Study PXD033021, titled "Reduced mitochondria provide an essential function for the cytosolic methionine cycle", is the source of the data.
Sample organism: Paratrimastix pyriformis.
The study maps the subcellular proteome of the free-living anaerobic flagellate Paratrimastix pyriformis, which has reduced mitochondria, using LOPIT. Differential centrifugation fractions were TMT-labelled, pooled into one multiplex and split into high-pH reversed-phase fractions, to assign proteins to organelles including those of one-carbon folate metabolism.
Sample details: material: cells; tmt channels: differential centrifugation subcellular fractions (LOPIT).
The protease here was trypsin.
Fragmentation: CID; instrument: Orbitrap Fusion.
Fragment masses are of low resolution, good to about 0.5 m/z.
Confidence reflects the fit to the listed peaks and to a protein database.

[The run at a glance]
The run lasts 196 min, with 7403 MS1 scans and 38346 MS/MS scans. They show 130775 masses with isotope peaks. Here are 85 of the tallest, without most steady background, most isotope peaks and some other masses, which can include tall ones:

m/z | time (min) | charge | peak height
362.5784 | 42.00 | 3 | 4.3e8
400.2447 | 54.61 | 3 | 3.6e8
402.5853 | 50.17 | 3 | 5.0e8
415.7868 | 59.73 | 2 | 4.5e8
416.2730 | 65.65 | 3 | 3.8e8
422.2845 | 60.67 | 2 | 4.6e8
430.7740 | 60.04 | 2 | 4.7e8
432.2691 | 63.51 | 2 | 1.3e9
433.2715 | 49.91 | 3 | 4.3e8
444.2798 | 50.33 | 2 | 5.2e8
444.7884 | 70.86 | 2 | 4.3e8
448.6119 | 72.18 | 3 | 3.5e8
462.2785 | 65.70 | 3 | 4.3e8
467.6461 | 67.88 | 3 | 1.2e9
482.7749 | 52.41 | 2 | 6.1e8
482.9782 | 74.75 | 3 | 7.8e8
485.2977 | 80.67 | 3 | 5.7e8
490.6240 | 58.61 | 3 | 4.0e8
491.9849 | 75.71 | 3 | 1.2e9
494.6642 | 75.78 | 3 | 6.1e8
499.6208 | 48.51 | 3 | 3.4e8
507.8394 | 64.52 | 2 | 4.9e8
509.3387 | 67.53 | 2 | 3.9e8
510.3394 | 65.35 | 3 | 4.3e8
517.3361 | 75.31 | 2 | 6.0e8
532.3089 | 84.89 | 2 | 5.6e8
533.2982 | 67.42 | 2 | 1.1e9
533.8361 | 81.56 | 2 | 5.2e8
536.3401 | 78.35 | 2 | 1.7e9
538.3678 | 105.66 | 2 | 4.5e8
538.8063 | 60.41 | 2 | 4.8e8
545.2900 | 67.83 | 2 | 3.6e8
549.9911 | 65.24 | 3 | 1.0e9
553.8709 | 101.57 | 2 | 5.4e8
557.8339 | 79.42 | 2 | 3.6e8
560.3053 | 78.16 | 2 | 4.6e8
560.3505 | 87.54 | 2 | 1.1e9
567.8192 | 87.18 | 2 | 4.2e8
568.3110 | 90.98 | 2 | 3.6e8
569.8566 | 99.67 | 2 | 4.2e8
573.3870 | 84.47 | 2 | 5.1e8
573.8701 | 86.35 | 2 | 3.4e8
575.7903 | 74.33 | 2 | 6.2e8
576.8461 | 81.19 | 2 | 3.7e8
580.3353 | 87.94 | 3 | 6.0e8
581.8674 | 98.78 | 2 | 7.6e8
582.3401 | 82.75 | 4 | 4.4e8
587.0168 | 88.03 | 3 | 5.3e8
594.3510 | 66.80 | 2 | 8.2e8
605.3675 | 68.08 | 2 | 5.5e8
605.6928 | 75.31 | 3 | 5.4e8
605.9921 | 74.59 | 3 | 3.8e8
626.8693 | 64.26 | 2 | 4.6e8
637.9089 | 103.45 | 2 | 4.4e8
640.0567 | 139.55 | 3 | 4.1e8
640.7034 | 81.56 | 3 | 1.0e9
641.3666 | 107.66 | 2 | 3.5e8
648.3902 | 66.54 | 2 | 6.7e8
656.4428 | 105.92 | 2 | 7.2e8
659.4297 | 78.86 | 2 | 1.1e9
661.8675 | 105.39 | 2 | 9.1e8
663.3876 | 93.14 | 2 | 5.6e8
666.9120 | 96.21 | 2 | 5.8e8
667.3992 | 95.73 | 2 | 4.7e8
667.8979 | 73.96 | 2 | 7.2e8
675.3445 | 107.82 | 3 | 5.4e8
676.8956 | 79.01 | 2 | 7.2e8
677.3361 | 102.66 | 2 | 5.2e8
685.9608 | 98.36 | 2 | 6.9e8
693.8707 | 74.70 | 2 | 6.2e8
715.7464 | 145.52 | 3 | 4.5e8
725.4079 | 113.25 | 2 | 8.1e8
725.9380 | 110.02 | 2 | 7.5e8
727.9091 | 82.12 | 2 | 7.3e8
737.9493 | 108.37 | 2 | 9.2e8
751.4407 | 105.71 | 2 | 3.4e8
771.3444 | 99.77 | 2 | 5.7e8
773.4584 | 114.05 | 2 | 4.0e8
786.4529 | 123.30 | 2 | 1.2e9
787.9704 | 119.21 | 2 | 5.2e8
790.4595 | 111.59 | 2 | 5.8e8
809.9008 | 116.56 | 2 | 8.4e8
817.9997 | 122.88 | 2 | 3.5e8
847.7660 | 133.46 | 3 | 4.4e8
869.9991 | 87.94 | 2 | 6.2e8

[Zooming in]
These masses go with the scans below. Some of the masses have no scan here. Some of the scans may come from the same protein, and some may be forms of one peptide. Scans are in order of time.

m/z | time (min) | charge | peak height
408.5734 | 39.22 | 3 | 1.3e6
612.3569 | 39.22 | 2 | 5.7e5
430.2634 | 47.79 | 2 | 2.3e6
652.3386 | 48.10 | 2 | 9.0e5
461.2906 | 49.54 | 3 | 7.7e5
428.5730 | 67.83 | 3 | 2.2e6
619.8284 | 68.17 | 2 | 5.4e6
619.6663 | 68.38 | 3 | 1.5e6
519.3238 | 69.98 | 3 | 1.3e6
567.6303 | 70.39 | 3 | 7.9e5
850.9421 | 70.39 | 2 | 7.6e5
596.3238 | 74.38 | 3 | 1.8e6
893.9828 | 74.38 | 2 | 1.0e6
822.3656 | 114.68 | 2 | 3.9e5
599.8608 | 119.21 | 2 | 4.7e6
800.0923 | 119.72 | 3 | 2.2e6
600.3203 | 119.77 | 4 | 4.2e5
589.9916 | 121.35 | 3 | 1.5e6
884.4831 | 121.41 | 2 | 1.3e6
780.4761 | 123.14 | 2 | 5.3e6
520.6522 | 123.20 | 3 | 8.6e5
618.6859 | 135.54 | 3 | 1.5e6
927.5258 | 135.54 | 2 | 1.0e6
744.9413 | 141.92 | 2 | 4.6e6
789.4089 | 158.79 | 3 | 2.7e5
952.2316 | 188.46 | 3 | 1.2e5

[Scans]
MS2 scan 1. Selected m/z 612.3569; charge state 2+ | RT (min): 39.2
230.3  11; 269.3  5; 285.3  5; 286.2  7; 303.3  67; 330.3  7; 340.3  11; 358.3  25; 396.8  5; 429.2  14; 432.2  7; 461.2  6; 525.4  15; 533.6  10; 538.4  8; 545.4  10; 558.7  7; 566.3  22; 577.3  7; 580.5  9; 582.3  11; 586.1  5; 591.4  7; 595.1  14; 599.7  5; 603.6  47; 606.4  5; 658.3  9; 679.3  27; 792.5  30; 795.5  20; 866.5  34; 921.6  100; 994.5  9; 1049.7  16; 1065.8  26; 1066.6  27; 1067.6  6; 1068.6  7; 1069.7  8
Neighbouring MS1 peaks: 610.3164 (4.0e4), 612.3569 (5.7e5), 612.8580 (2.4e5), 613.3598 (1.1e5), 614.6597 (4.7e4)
Ranked matches: {"(+229.16)-QAHLIEQR": "99%"}
Protein: Calpain-type cysteine protease ADL1 (PAPYR_1126, A0ABQ8V085)
Fragment assignments:
230.3  11 "unknown"; 269.3  5 "unknown"; 285.3  5 "y2-H2O"; 286.2  7 "y2-NH3"; 303.3  67 "y2"; 330.3  7 "a1"; 340.3  11 "b4++"; 358.3  25 "b1"; 396.8  5 "b5++"; 429.2  14 "b2"; 432.2  7 "y3"; 461.2  6 "unknown"; 525.4  15 "b7++"; 533.6  10 "unknown"; 538.4  8 "a3"; 545.4  10 "y4"; 558.7  7 "unknown"; 566.3  22 "b3"; 577.3  7 "unknown"; 580.5  9 "unknown"; 582.3  11 "unknown"; 586.1  5 "unknown"; 591.4  7 "unknown"; 595.1  14 "unknown"; 599.7  5 "unknown"; 603.6  47 "prec-H2O++"; 606.4  5 "unknown"; 658.3  9 "y5"; 679.3  27 "b4"; 792.5  30 "b5"; 795.5  20 "y6"; 866.5  34 "y7"; 921.6  100 "b6"; 994.5  9 "unknown"; 1049.7  16 "b7"; 1065.8  26 "unknown"; 1066.6  27 "unknown"; 1067.6  6 "unknown"; 1068.6  7 "unknown"; 1069.7  8 "unknown"

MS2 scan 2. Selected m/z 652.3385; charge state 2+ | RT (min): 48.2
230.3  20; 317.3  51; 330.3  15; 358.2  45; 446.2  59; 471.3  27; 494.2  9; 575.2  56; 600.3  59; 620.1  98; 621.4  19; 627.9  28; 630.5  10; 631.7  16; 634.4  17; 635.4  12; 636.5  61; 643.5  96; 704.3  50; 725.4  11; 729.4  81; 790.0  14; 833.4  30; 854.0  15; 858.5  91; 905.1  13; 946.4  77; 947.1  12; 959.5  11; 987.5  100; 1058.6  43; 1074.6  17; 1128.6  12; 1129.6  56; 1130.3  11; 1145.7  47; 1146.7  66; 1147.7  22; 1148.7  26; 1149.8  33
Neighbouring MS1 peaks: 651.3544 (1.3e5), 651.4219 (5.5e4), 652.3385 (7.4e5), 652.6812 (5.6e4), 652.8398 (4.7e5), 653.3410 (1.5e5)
Ranked matches: {"(+229.16)-QLEEEEAAR": "99%"}
Protein: Calpain-type cysteine protease ADL1 (PAPYR_1126, A0ABQ8V085)
Fragment assignments:
230.3  20 "unknown"; 317.3  51 "y3"; 330.3  15 "a1"; 358.2  45 "b1"; 446.2  59 "y4"; 471.3  27 "b2"; 494.2  9 "unknown"; 575.2  56 "y5"; 600.3  59 "b3"; 620.1  98 "unknown"; 621.4  19 "unknown"; 627.9  28 "unknown"; 630.5  10 "unknown"; 631.7  16 "unknown"; 634.4  17 "unknown"; 635.4  12 "unknown"; 636.5  61 "unknown"; 643.5  96 "prec-H2O++"; 704.3  50 "y6"; 725.4  11 "unknown"; 729.4  81 "b4"; 790.0  14 "unknown"; 833.4  30 "y7"; 854.0  15 "unknown"; 858.5  91 "b5"; 905.1  13 "unknown"; 946.4  77 "y8"; 947.1  12 "unknown"; 959.5  11 "a6"; 987.5  100 "b6"; 1058.6  43 "b7"; 1074.6  17 "unknown"; 1128.6  12 "unknown"; 1129.6  56 "b8"; 1130.3  11 "unknown"; 1145.7  47 "unknown"; 1146.7  66 "unknown"; 1147.7  22 "unknown"; 1148.7  26 "unknown"; 1149.8  33 "unknown"

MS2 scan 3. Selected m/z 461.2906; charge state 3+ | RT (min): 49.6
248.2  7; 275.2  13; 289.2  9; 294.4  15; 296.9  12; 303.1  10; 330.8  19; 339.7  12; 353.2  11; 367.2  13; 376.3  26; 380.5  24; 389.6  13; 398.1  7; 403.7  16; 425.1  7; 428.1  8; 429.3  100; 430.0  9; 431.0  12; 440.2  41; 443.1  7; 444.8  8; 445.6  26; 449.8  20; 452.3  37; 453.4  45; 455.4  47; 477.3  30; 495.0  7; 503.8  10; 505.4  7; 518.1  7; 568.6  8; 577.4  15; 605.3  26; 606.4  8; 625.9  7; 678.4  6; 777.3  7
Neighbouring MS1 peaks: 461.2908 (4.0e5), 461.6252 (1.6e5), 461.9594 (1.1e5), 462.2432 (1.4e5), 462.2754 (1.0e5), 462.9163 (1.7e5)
Ranked matches: {"(+229.16)-HPITVQTK(+229.16)": "99%"}
Protein: Tyrosine-protein phosphatase non-receptor type 11 (PAPYR_9322, A0ABQ8UDE4)
Fragment assignments:
248.2  7 "unknown"; 275.2  13 "unknown"; 289.2  9 "b3++"; 294.4  15 "unknown"; 296.9  12 "unknown"; 303.1  10 "unknown"; 330.8  19 "b4-H2O++"; 339.7  12 "b4++"; 353.2  11 "y4++"; 367.2  13 "b1"; 376.3  26 "y1"; 380.5  24 "unknown"; 389.6  13 "b5++"; 398.1  7 "unknown"; 403.7  16 "y5++"; 425.1  7 "unknown"; 428.1  8 "unknown"; 429.3  100 "unknown"; 430.0  9 "unknown"; 431.0  12 "unknown"; 440.2  41 "unknown"; 443.1  7 "unknown"; 444.8  8 "unknown"; 445.6  26 "unknown"; 449.8  20 "unknown"; 452.3  37 "unknown"; 453.4  45 "b6++"; 455.4  47 "prec-H2O+++"; 477.3  30 "y2"; 495.0  7 "unknown"; 503.8  10 "b7++"; 505.4  7 "unknown"; 518.1  7 "unknown"; 568.6  8 "unknown"; 577.4  15 "b3"; 605.3  26 "y3"; 606.4  8 "y3 isotope"; 625.9  7 "unknown"; 678.4  6 "b4"; 777.3  7 "unknown"

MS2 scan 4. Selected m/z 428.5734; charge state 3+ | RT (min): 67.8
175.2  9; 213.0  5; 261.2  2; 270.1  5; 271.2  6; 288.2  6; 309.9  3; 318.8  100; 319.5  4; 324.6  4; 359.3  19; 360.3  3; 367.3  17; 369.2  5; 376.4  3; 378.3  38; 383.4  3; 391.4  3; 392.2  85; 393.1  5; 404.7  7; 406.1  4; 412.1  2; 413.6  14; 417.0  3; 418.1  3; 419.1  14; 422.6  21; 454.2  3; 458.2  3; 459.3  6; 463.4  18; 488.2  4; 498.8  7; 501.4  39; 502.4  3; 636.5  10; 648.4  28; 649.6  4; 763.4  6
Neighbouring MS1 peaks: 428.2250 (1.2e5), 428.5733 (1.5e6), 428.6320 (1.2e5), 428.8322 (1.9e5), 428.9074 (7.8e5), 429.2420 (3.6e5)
Ranked matches: {"(+229.16)-HGPDFAAALR": "99%"}
Protein: Calpain-type cysteine protease ADL1 (PAPYR_1126, A0ABQ8V085)
Fragment assignments:
175.2  9 "y1"; 213.0  5 "unknown"; 261.2  2 "b3++"; 270.1  5 "unknown"; 271.2  6 "y2-NH3"; 288.2  6 "y2"; 309.9  3 "unknown"; 318.8  100 "b4++"; 319.5  4 "unknown"; 324.6  4 "unknown"; 359.3  19 "y3"; 360.3  3 "y3 isotope"; 367.3  17 "b1"; 369.2  5 "unknown"; 376.4  3 "unknown"; 378.3  38 "unknown"; 383.4  3 "unknown"; 391.4  3 "unknown"; 392.2  85 "b5++"; 393.1  5 "unknown"; 404.7  7 "unknown"; 406.1  4 "unknown"; 412.1  2 "unknown"; 413.6  14 "unknown"; 417.0  3 "unknown"; 418.1  3 "unknown"; 419.1  14 "unknown"; 422.6  21 "prec-H2O+++"; 454.2  3 "unknown"; 458.2  3 "unknown"; 459.3  6 "y9++"; 463.4  18 "b7++"; 488.2  4 "unknown"; 498.8  7 "b8++"; 501.4  39 "y5"; 502.4  3 "y5 isotope"; 636.5  10 "b4"; 648.4  28 "y6"; 649.6  4 "y6 isotope"; 763.4  6 "y7"

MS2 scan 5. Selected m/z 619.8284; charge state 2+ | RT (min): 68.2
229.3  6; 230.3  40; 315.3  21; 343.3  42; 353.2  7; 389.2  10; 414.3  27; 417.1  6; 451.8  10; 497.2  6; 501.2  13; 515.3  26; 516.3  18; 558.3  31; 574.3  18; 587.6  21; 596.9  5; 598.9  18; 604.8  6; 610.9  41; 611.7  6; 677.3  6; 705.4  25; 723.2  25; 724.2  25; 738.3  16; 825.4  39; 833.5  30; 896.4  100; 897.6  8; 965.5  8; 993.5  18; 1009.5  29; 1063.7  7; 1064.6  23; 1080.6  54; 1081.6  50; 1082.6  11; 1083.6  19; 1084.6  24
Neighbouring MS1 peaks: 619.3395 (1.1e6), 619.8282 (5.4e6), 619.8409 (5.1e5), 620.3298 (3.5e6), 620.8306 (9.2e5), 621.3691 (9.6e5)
Ranked matches: {"(+229.16)-LASGFQC(+57.02)AR": "99%"}
Protein: Uncharacterized protein (PAPYR_3431, A0ABQ8UPL8)
Fragment assignments:
229.3  6 "y2-NH3"; 230.3  40 "unknown"; 315.3  21 "a1"; 343.3  42 "b1"; 353.2  7 "unknown"; 389.2  10 "y3-NH3"; 414.3  27 "b2"; 417.1  6 "unknown"; 451.8  10 "unknown"; 497.2  6 "unknown"; 501.2  13 "b3"; 515.3  26 "unknown"; 516.3  18 "unknown"; 558.3  31 "b4"; 574.3  18 "unknown"; 587.6  21 "unknown"; 596.9  5 "unknown"; 598.9  18 "unknown"; 604.8  6 "unknown"; 610.9  41 "prec-H2O++"; 611.7  6 "unknown"; 677.3  6 "unknown"; 705.4  25 "b5"; 723.2  25 "unknown"; 724.2  25 "unknown"; 738.3  16 "y6"; 825.4  39 "y7"; 833.5  30 "b6"; 896.4  100 "y8"; 897.6  8 "y8 isotope"; 965.5  8 "a7"; 993.5  18 "b7"; 1009.5  29 "unknown"; 1063.7  7 "unknown"; 1064.6  23 "b8"; 1080.6  54 "unknown"; 1081.6  50 "unknown"; 1082.6  11 "unknown"; 1083.6  19 "unknown"; 1084.6  24 "unknown"

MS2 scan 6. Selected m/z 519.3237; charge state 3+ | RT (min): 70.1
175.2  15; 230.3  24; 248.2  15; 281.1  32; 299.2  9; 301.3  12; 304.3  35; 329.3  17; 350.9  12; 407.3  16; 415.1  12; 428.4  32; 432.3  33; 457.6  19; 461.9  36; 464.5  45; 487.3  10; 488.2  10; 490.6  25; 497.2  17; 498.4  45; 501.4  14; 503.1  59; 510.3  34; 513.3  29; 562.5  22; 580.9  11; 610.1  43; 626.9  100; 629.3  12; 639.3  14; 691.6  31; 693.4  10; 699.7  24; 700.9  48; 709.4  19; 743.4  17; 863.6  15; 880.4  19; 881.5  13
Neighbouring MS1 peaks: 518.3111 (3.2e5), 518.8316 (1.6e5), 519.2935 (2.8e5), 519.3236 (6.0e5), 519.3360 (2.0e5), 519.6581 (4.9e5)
Ranked matches: {"(+229.16)-K(+229.16)LINPVEER": "99%"}
Protein: Dynein heavy chain 17 (PAPYR_7802, A0ABQ8UEL3)
Fragment assignments:
175.2  15 "y1"; 230.3  24 "unknown"; 248.2  15 "unknown"; 281.1  32 "unknown"; 299.2  9 "unknown"; 301.3  12 "unknown"; 304.3  35 "y2"; 329.3  17 "unknown"; 350.9  12 "b2++"; 407.3  16 "b3++"; 415.1  12 "unknown"; 428.4  32 "unknown"; 432.3  33 "unknown"; 457.6  19 "unknown"; 461.9  36 "unknown"; 464.5  45 "b4++"; 487.3  10 "unknown"; 488.2  10 "unknown"; 490.6  25 "unknown"; 497.2  17 "unknown"; 498.4  45 "unknown"; 501.4  14 "unknown"; 503.1  59 "unknown"; 510.3  34 "unknown"; 513.3  29 "b5++"; 562.5  22 "b6++"; 580.9  11 "unknown"; 610.1  43 "unknown"; 626.9  100 "b7++"; 629.3  12 "y5"; 639.3  14 "unknown"; 691.6  31 "b8++"; 693.4  10 "unknown"; 699.7  24 "unknown"; 700.9  48 "unknown"; 709.4  19 "unknown"; 743.4  17 "y6"; 863.6  15 "unknown"; 880.4  19 "unknown"; 881.5  13 "unknown"

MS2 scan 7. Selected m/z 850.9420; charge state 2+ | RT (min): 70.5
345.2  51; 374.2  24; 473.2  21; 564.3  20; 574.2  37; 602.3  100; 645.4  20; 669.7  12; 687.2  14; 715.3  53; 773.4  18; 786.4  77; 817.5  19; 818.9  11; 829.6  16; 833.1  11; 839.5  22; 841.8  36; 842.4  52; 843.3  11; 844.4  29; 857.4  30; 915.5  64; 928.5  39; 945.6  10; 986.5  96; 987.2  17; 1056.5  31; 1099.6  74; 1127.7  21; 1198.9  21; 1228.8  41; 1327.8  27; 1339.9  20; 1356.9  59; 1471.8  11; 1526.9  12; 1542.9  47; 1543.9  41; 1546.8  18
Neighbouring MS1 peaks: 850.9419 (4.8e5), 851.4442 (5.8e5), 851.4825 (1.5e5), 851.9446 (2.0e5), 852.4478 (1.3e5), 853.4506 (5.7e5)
Ranked matches: {"(+229.16)-DQEIAAAQAAEQAR": "99%"}
Protein: Calpain-type cysteine protease ADL1 (PAPYR_1126, A0ABQ8V085)
Fragment assignments:
345.2  51 "b1"; 374.2  24 "y3"; 473.2  21 "b2"; 564.3  20 "unknown"; 574.2  37 "y5 or a3"; 602.3  100 "b3"; 645.4  20 "y6"; 669.7  12 "unknown"; 687.2  14 "a4"; 715.3  53 "b4"; 773.4  18 "y7"; 786.4  77 "b5"; 817.5  19 "unknown"; 818.9  11 "unknown"; 829.6  16 "a6"; 833.1  11 "unknown"; 839.5  22 "b6-H2O"; 841.8  36 "unknown"; 842.4  52 "prec-H2O++"; 843.3  11 "unknown"; 844.4  29 "y8"; 857.4  30 "b6"; 915.5  64 "y9"; 928.5  39 "b7"; 945.6  10 "unknown"; 986.5  96 "y10"; 987.2  17 "unknown"; 1056.5  31 "b8"; 1099.6  74 "y11"; 1127.7  21 "b9"; 1198.9  21 "unknown"; 1228.8  41 "y12"; 1327.8  27 "b11"; 1339.9  20 "unknown"; 1356.9  59 "y13"; 1471.8  11 "unknown"; 1526.9  12 "b13"; 1542.9  47 "unknown"; 1543.9  41 "unknown"; 1546.8  18 "unknown"

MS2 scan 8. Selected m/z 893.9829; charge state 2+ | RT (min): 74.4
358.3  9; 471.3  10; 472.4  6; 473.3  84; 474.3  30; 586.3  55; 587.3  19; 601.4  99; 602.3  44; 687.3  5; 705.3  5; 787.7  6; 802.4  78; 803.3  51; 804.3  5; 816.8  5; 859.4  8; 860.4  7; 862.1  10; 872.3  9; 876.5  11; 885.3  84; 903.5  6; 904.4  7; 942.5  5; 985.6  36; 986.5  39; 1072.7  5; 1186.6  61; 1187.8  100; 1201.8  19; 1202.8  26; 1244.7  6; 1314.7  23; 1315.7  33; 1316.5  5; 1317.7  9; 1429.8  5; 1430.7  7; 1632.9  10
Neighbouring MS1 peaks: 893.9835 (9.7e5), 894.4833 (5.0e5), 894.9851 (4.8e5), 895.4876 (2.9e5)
Ranked matches: {"(+229.16)-QLDTDTPADGAPK(+229.16)": "99%"}
Protein: Dynein heavy chain 17 (PAPYR_7802, A0ABQ8UEL3)
Fragment assignments:
358.3  9 "b1"; 471.3  10 "b2"; 472.4  6 "unknown"; 473.3  84 "y2"; 474.3  30 "y2 isotope"; 586.3  55 "b3"; 587.3  19 "b3 isotope"; 601.4  99 "y4"; 602.3  44 "y4 isotope"; 687.3  5 "b4"; 705.3  5 "unknown"; 787.7  6 "unknown"; 802.4  78 "b5"; 803.3  51 "b5 isotope"; 804.3  5 "unknown"; 816.8  5 "unknown"; 859.4  8 "unknown"; 860.4  7 "unknown"; 862.1  10 "unknown"; 872.3  9 "unknown"; 876.5  11 "unknown"; 885.3  84 "prec-H2O++"; 903.5  6 "b6"; 904.4  7 "unknown"; 942.5  5 "unknown"; 985.6  36 "y8"; 986.5  39 "unknown"; 1072.7  5 "unknown"; 1186.6  61 "b9"; 1187.8  100 "unknown"; 1201.8  19 "y10"; 1202.8  26 "unknown"; 1244.7  6 "unknown"; 1314.7  23 "b11"; 1315.7  33 "unknown"; 1316.5  5 "unknown"; 1317.7  9 "unknown"; 1429.8  5 "y12"; 1430.7  7 "unknown"; 1632.9  10 "unknown"

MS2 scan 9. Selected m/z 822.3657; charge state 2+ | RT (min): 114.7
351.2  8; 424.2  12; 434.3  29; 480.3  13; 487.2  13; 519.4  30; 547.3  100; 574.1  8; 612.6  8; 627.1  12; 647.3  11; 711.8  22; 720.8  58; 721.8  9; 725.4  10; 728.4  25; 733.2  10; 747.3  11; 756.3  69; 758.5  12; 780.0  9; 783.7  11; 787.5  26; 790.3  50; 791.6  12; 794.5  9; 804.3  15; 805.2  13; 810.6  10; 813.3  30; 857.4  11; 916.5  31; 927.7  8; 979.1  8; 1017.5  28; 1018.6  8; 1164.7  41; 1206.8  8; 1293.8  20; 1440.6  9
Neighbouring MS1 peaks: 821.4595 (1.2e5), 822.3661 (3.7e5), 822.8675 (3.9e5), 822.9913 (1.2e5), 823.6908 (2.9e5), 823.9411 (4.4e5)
Ranked matches: none found

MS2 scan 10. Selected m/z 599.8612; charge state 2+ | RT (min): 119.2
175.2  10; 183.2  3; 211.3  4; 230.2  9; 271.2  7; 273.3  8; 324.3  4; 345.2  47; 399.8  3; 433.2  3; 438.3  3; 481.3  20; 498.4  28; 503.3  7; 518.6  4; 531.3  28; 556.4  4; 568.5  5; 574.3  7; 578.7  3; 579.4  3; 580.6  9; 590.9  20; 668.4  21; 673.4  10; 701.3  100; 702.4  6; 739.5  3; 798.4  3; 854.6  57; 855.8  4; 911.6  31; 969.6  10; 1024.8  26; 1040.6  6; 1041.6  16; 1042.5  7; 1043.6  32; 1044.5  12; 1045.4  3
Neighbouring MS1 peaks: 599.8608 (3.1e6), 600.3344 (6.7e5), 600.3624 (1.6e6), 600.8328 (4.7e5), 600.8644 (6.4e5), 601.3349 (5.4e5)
Ranked matches: {"(+229.16)-DWAVPILR": "99%"}
Protein: Dynein heavy chain 17 (PAPYR_7802, A0ABQ8UEL3)
Fragment assignments:
175.2  10 "y1"; 183.2  3 "unknown"; 211.3  4 "unknown"; 230.2  9 "unknown"; 271.2  7 "y2-NH3"; 273.3  8 "unknown"; 324.3  4 "unknown"; 345.2  47 "b1"; 399.8  3 "unknown"; 433.2  3 "unknown"; 438.3  3 "unknown"; 481.3  20 "y4-NH3"; 498.4  28 "y4"; 503.3  7 "a2"; 518.6  4 "unknown"; 531.3  28 "b2"; 556.4  4 "unknown"; 568.5  5 "unknown"; 574.3  7 "a3"; 578.7  3 "unknown"; 579.4  3 "y5-H2O"; 580.6  9 "unknown"; 590.9  20 "prec-H2O++"; 668.4  21 "y6"; 673.4  10 "a4"; 701.3  100 "b4"; 702.4  6 "b4 isotope"; 739.5  3 "unknown"; 798.4  3 "b5"; 854.6  57 "y7"; 855.8  4 "unknown"; 911.6  31 "b6"; 969.6  10 "unknown"; 1024.8  26 "b7"; 1040.6  6 "unknown"; 1041.6  16 "unknown"; 1042.5  7 "unknown"; 1043.6  32 "unknown"; 1044.5  12 "unknown"; 1045.4  3 "unknown"

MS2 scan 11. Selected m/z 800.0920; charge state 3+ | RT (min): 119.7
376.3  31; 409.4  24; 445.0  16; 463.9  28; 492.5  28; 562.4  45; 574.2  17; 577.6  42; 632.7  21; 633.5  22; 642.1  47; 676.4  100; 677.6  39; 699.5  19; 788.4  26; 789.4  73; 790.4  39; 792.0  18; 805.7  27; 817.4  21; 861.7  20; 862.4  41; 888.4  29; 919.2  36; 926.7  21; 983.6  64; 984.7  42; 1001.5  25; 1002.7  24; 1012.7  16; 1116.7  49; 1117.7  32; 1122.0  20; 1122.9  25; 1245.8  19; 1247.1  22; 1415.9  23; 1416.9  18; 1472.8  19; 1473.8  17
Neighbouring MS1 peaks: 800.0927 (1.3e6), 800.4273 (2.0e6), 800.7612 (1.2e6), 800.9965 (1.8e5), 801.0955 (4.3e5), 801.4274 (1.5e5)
Ranked matches: {"(+229.16)-MAAANEALDEGIGHLNWK(+229.16)": "99%"}
Protein: Dynein heavy chain 17 (PAPYR_7802, A0ABQ8UEL3)
Fragment assignments:
376.3  31 "y1"; 409.4  24 "b6++"; 445.0  16 "unknown"; 463.9  28 "y5++"; 492.5  28 "y6++"; 562.4  45 "y2"; 574.2  17 "b4"; 577.6  42 "y8++"; 632.7  21 "y15+++ or y9-H2O++"; 633.5  22 "unknown"; 642.1  47 "y9++"; 676.4  100 "y3"; 677.6  39 "unknown"; 699.5  19 "y10++ or b12-H2O++"; 788.4  26 "unknown"; 789.4  73 "y4"; 790.4  39 "y4 isotope"; 792.0  18 "unknown"; 805.7  27 "b14++"; 817.4  21 "b6"; 861.7  20 "unknown"; 862.4  41 "b15++"; 888.4  29 "b7"; 919.2  36 "b16++"; 926.7  21 "y5"; 983.6  64 "y6"; 984.7  42 "y6 isotope"; 1001.5  25 "b8"; 1002.7  24 "unknown"; 1012.7  16 "unknown"; 1116.7  49 "b9"; 1117.7  32 "b9 isotope"; 1122.0  20 "unknown"; 1122.9  25 "unknown"; 1245.8  19 "unknown"; 1247.1  22 "unknown"; 1415.9  23 "unknown"; 1416.9  18 "unknown"; 1472.8  19 "b13"; 1473.8  17 "b13 isotope"

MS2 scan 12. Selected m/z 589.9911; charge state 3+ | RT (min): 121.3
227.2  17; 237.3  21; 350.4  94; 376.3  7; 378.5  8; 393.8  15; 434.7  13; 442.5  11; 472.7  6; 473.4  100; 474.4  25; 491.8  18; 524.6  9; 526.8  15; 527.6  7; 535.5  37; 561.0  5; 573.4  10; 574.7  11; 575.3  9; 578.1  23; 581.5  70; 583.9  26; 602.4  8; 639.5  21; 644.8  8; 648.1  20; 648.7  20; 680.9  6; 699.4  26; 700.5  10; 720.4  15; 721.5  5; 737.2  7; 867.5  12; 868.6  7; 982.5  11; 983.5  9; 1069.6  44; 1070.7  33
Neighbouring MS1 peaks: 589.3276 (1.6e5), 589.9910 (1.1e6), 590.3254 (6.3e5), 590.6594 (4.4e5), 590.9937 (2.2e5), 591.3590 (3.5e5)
Ranked matches: {"(+229.16)-ITEFFDSPEPK(+229.16)": "99%"}
Protein: Dynein heavy chain 17 (PAPYR_7802, A0ABQ8UEL3)
Fragment assignments:
227.2  17 "unknown"; 237.3  21 "y2++"; 350.4  94 "y4++"; 376.3  7 "y1"; 378.5  8 "unknown"; 393.8  15 "y5++"; 434.7  13 "b5++"; 442.5  11 "y6-H2O++"; 472.7  6 "unknown"; 473.4  100 "y2"; 474.4  25 "y2 isotope"; 491.8  18 "b6++"; 524.6  9 "y7++"; 526.8  15 "unknown"; 527.6  7 "unknown"; 535.5  37 "b7++"; 561.0  5 "unknown"; 573.4  10 "b3"; 574.7  11 "b8-H2O++"; 575.3  9 "unknown"; 578.1  23 "unknown"; 581.5  70 "unknown"; 583.9  26 "b8++"; 602.4  8 "y3"; 639.5  21 "b9-H2O++"; 644.8  8 "unknown"; 648.1  20 "unknown"; 648.7  20 "b9++"; 680.9  6 "unknown"; 699.4  26 "y4"; 700.5  10 "y4 isotope"; 720.4  15 "b4"; 721.5  5 "b4 isotope"; 737.2  7 "unknown"; 867.5  12 "b5"; 868.6  7 "b5 isotope"; 982.5  11 "b6"; 983.5  9 "unknown"; 1069.6  44 "b7"; 1070.7  33 "b7 isotope"

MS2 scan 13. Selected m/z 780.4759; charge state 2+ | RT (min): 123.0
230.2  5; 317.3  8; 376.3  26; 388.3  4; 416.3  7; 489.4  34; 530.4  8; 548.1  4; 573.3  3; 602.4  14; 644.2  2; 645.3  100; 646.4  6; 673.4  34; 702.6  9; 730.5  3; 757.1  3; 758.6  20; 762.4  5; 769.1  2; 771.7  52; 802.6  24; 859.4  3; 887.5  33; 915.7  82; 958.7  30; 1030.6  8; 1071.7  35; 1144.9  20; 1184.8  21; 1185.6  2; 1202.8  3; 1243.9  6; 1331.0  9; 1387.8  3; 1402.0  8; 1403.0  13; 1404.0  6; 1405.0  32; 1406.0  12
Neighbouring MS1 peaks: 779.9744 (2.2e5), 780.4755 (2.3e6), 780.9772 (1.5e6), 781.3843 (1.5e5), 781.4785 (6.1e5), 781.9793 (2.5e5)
Ranked matches: {"(+229.16)-SVNDIEAILK(+229.16)": "99%"}
Protein: Dynein heavy chain 17 (PAPYR_7802, A0ABQ8UEL3)
Fragment assignments:
230.2  5 "unknown"; 317.3  8 "b1"; 376.3  26 "y1"; 388.3  4 "a2"; 416.3  7 "b2"; 489.4  34 "y2"; 530.4  8 "b3"; 548.1  4 "unknown"; 573.3  3 "y8++"; 602.4  14 "y3"; 644.2  2 "unknown"; 645.3  100 "b4"; 646.4  6 "b4 isotope"; 673.4  34 "y4"; 702.6  9 "unknown"; 730.5  3 "a5"; 757.1  3 "unknown"; 758.6  20 "b5"; 762.4  5 "unknown"; 769.1  2 "unknown"; 771.7  52 "prec-H2O++"; 802.6  24 "y5"; 859.4  3 "a6"; 887.5  33 "b6"; 915.7  82 "y6"; 958.7  30 "b7"; 1030.6  8 "y7"; 1071.7  35 "b8"; 1144.9  20 "y8"; 1184.8  21 "b9"; 1185.6  2 "b9 isotope"; 1202.8  3 "unknown"; 1243.9  6 "y9"; 1331.0  9 "unknown"; 1387.8  3 "unknown"; 1402.0  8 "unknown"; 1403.0  13 "unknown"; 1404.0  6 "unknown"; 1405.0  32 "unknown"; 1406.0  12 "unknown"

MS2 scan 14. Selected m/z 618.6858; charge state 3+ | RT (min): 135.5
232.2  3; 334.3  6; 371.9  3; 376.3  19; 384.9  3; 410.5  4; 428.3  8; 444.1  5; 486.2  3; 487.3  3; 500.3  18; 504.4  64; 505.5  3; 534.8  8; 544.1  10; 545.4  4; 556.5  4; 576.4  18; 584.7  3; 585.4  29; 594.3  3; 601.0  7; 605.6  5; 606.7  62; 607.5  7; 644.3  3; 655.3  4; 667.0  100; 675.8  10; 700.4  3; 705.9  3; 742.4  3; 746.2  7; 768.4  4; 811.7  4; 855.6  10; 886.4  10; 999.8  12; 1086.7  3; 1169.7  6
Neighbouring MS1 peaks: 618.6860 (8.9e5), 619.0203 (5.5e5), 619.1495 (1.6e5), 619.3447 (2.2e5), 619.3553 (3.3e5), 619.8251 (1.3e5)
Ranked matches: {"(+229.16)-LIDEWISTYQK(+229.16)": "99%"}
Protein: Dynein heavy chain 17 (PAPYR_7802, A0ABQ8UEL3)
Fragment assignments:
232.2  3 "unknown"; 334.3  6 "y3++"; 371.9  3 "unknown"; 376.3  19 "y1"; 384.9  3 "y4++"; 410.5  4 "unknown"; 428.3  8 "y5++ or a2"; 444.1  5 "unknown"; 486.2  3 "unknown"; 487.3  3 "y2-NH3"; 500.3  18 "b6++"; 504.4  64 "y2"; 505.5  3 "y2 isotope"; 534.8  8 "unknown"; 544.1  10 "b7++"; 545.4  4 "unknown"; 556.5  4 "unknown"; 576.4  18 "unknown"; 584.7  3 "unknown"; 585.4  29 "b8-H2O++"; 594.3  3 "b8++"; 601.0  7 "unknown"; 605.6  5 "unknown"; 606.7  62 "unknown"; 607.5  7 "unknown"; 644.3  3 "unknown"; 655.3  4 "unknown"; 667.0  100 "b9-H2O++"; 675.8  10 "b9++"; 700.4  3 "b4"; 705.9  3 "unknown"; 742.4  3 "unknown"; 746.2  7 "unknown"; 768.4  4 "y4"; 811.7  4 "unknown"; 855.6  10 "y5"; 886.4  10 "b5"; 999.8  12 "b6"; 1086.7  3 "b7"; 1169.7  6 "b8-H2O"

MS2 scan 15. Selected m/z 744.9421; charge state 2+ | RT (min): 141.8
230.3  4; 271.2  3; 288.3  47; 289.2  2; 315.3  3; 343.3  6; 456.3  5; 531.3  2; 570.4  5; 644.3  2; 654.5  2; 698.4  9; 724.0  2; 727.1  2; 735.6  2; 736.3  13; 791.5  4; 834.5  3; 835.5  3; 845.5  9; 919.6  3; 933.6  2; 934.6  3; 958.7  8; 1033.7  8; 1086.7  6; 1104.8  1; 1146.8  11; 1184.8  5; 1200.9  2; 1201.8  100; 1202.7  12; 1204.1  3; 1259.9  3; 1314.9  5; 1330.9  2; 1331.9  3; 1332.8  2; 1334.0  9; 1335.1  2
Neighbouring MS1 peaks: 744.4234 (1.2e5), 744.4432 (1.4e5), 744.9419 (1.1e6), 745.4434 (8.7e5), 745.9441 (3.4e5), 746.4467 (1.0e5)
Ranked matches: {"(+229.16)-LLNQFLQDIR": "99%"}
Protein: Dynein heavy chain 17 (PAPYR_7802, A0ABQ8UEL3)
Fragment assignments:
230.3  4 "unknown"; 271.2  3 "y2-NH3"; 288.3  47 "y2"; 289.2  2 "unknown"; 315.3  3 "a1"; 343.3  6 "b1"; 456.3  5 "b2"; 531.3  2 "y4"; 570.4  5 "b3"; 644.3  2 "y5"; 654.5  2 "unknown"; 698.4  9 "b4"; 724.0  2 "unknown"; 727.1  2 "unknown"; 735.6  2 "unknown"; 736.3  13 "prec-H2O++"; 791.5  4 "y6"; 834.5  3 "unknown"; 835.5  3 "unknown"; 845.5  9 "b5"; 919.6  3 "y7"; 933.6  2 "unknown"; 934.6  3 "unknown"; 958.7  8 "b6"; 1033.7  8 "y8"; 1086.7  6 "b7"; 1104.8  1 "unknown"; 1146.8  11 "y9"; 1184.8  5 "b8-NH3"; 1200.9  2 "unknown"; 1201.8  100 "b8"; 1202.7  12 "b8 isotope"; 1204.1  3 "unknown"; 1259.9  3 "unknown"; 1314.9  5 "b9"; 1330.9  2 "unknown"; 1331.9  3 "unknown"; 1332.8  2 "unknown"; 1334.0  9 "unknown"; 1335.1  2 "unknown"

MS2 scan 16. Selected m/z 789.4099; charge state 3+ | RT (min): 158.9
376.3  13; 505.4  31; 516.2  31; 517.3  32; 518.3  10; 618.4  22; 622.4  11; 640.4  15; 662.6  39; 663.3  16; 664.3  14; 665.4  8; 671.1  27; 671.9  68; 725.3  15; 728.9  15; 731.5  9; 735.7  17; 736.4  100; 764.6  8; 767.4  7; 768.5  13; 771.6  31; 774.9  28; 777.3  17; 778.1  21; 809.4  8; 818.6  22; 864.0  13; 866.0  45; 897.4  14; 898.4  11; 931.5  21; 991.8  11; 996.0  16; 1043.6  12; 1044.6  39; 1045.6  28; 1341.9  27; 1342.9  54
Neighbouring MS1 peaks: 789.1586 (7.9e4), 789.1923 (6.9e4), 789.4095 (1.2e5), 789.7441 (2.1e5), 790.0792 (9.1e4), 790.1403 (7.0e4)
Ranked matches: {"(+229.16)-EAGEDWTGGMWVSILEK(+229.16)": "90%"}
Protein: Calpain-type cysteine protease ADL1 (PAPYR_1126, A0ABQ8V085)
Fragment assignments:
376.3  13 "y1"; 505.4  31 "y2"; 516.2  31 "unknown"; 517.3  32 "unknown"; 518.3  10 "unknown"; 618.4  22 "y3"; 622.4  11 "unknown"; 640.4  15 "unknown"; 662.6  39 "unknown"; 663.3  16 "unknown"; 664.3  14 "unknown"; 665.4  8 "unknown"; 671.1  27 "unknown"; 671.9  68 "unknown"; 725.3  15 "b11++ or y11++"; 728.9  15 "unknown"; 731.5  9 "y4"; 735.7  17 "unknown"; 736.4  100 "unknown"; 764.6  8 "unknown"; 767.4  7 "unknown"; 768.5  13 "unknown"; 771.6  31 "unknown"; 774.9  28 "b12++"; 777.3  17 "unknown"; 778.1  21 "unknown"; 809.4  8 "b13-H2O++ or y12-H2O++"; 818.6  22 "unknown"; 864.0  13 "unknown"; 866.0  45 "b14-H2O++"; 897.4  14 "unknown"; 898.4  11 "unknown"; 931.5  21 "b15++ or y14-H2O++"; 991.8  11 "unknown"; 996.0  16 "unknown"; 1043.6  12 "unknown"; 1044.6  39 "unknown"; 1045.6  28 "unknown"; 1341.9  27 "unknown"; 1342.9  54 "unknown"

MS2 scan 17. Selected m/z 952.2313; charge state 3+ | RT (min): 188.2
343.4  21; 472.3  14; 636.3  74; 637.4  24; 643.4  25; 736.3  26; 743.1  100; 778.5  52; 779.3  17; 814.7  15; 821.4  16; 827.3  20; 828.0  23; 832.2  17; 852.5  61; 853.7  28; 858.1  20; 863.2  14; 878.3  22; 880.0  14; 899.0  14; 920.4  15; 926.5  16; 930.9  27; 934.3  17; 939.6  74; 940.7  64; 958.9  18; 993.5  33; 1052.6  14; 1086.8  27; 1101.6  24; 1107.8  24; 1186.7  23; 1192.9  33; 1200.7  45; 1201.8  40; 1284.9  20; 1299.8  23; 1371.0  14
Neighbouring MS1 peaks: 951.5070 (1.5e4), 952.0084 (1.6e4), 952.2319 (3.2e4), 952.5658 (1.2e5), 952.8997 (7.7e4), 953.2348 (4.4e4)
Ranked matches: {"(+229.16)-LPPVPPQEVGQLAVNFSPALVALLR": "90%"}
Protein: Dynein heavy chain 17 (PAPYR_7802, A0ABQ8UEL3)
Fragment assignments:
343.4  21 "unknown"; 472.3  14 "y4"; 636.3  74 "b4"; 637.4  24 "b4 isotope"; 643.4  25 "unknown"; 736.3  26 "unknown"; 743.1  100 "b12++"; 778.5  52 "b13++"; 779.3  17 "unknown"; 814.7  15 "unknown"; 821.4  16 "unknown"; 827.3  20 "unknown"; 828.0  23 "b14++"; 832.2  17 "unknown"; 852.5  61 "y8"; 853.7  28 "y8 isotope"; 858.1  20 "unknown"; 863.2  14 "unknown"; 878.3  22 "unknown"; 880.0  14 "unknown"; 899.0  14 "unknown"; 920.4  15 "unknown"; 926.5  16 "unknown"; 930.9  27 "unknown"; 934.3  17 "unknown"; 939.6  74 "y9"; 940.7  64 "unknown"; 958.9  18 "b16++"; 993.5  33 "unknown"; 1052.6  14 "y20-H2O++"; 1086.8  27 "y10"; 1101.6  24 "unknown"; 1107.8  24 "unknown"; 1186.7  23 "b9"; 1192.9  33 "unknown"; 1200.7  45 "y11"; 1201.8  40 "y11 isotope"; 1284.9  20 "unknown"; 1299.8  23 "y12"; 1371.0  14 "y13"

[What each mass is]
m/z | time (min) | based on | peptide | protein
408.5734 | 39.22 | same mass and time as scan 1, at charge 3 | (+229.16)-QAHLIEQR | Calpain-type cysteine protease ADL1 (A0ABQ8V085)
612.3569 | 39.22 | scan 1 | (+229.16)-QAHLIEQR | Calpain-type cysteine protease ADL1 (A0ABQ8V085)
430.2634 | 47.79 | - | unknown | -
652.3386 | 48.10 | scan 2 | (+229.16)-QLEEEEAAR | Calpain-type cysteine protease ADL1 (A0ABQ8V085)
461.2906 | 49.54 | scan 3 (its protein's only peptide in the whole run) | (+229.16)-HPITVQTK(+229.16) | Tyrosine-protein phosphatase non-receptor type 11 (A0ABQ8UDE4) (rests on one peptide)
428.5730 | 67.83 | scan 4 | (+229.16)-HGPDFAAALR | Calpain-type cysteine protease ADL1 (A0ABQ8V085)
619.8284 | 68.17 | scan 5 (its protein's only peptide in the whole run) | (+229.16)-LASGFQC(+57.02)AR | Uncharacterized protein (A0ABQ8UPL8) (rests on one peptide)
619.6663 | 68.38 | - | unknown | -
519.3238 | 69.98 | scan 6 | (+229.16)-K(+229.16)LINPVEER | Dynein heavy chain 17 (A0ABQ8UEL3)
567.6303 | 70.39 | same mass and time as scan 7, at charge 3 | (+229.16)-DQEIAAAQAAEQAR | Calpain-type cysteine protease ADL1 (A0ABQ8V085)
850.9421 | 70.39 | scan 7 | (+229.16)-DQEIAAAQAAEQAR | Calpain-type cysteine protease ADL1 (A0ABQ8V085)
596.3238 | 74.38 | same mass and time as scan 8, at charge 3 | (+229.16)-QLDTDTPADGAPK(+229.16) | Dynein heavy chain 17 (A0ABQ8UEL3)
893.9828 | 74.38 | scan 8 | (+229.16)-QLDTDTPADGAPK(+229.16) | Dynein heavy chain 17 (A0ABQ8UEL3)
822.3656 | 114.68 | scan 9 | unknown | -
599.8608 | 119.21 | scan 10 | (+229.16)-DWAVPILR | Dynein heavy chain 17 (A0ABQ8UEL3)
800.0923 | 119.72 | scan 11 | (+229.16)-MAAANEALDEGIGHLNWK(+229.16) | Dynein heavy chain 17 (A0ABQ8UEL3)
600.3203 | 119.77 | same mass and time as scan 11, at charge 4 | (+229.16)-MAAANEALDEGIGHLNWK(+229.16) | Dynein heavy chain 17 (A0ABQ8UEL3)
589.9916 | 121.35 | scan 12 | (+229.16)-ITEFFDSPEPK(+229.16) | Dynein heavy chain 17 (A0ABQ8UEL3)
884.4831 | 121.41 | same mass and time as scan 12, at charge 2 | (+229.16)-ITEFFDSPEPK(+229.16) | Dynein heavy chain 17 (A0ABQ8UEL3)
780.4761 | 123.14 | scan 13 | (+229.16)-SVNDIEAILK(+229.16) | Dynein heavy chain 17 (A0ABQ8UEL3)
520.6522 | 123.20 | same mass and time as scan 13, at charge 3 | (+229.16)-SVNDIEAILK(+229.16) | Dynein heavy chain 17 (A0ABQ8UEL3)
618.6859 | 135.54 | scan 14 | (+229.16)-LIDEWISTYQK(+229.16) | Dynein heavy chain 17 (A0ABQ8UEL3)
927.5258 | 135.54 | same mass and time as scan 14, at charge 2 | (+229.16)-LIDEWISTYQK(+229.16) | Dynein heavy chain 17 (A0ABQ8UEL3)
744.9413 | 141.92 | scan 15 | (+229.16)-LLNQFLQDIR | Dynein heavy chain 17 (A0ABQ8UEL3)
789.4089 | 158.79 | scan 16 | (+229.16)-EAGEDWTGGMWVSILEK(+229.16) | Calpain-type cysteine protease ADL1 (A0ABQ8V085)
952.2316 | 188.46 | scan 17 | (+229.16)-LPPVPPQEVGQLAVNFSPALVALLR | Dynein heavy chain 17 (A0ABQ8UEL3)

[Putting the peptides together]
- Scans 1, 2, 4, 7 and 16: 5 peptides of Calpain-type cysteine protease ADL1 (PAPYR_1126, A0ABQ8V085). These scans cover residues 1085-1093, 1383-1390, 1548-1561, 1638-1647 and 1778-1794 of its 2123 residues.
- Scans 6, 8, 10, 11, 12, 13, 14, 15 and 17: 9 peptides of Dynein heavy chain 17 (PAPYR_7802, A0ABQ8UEL3). These scans cover residues 41-51, 573-582, 683-707, 774-791, 819-836, 843-851, 1076-1088 and 1170-1180 of its 4837 residues.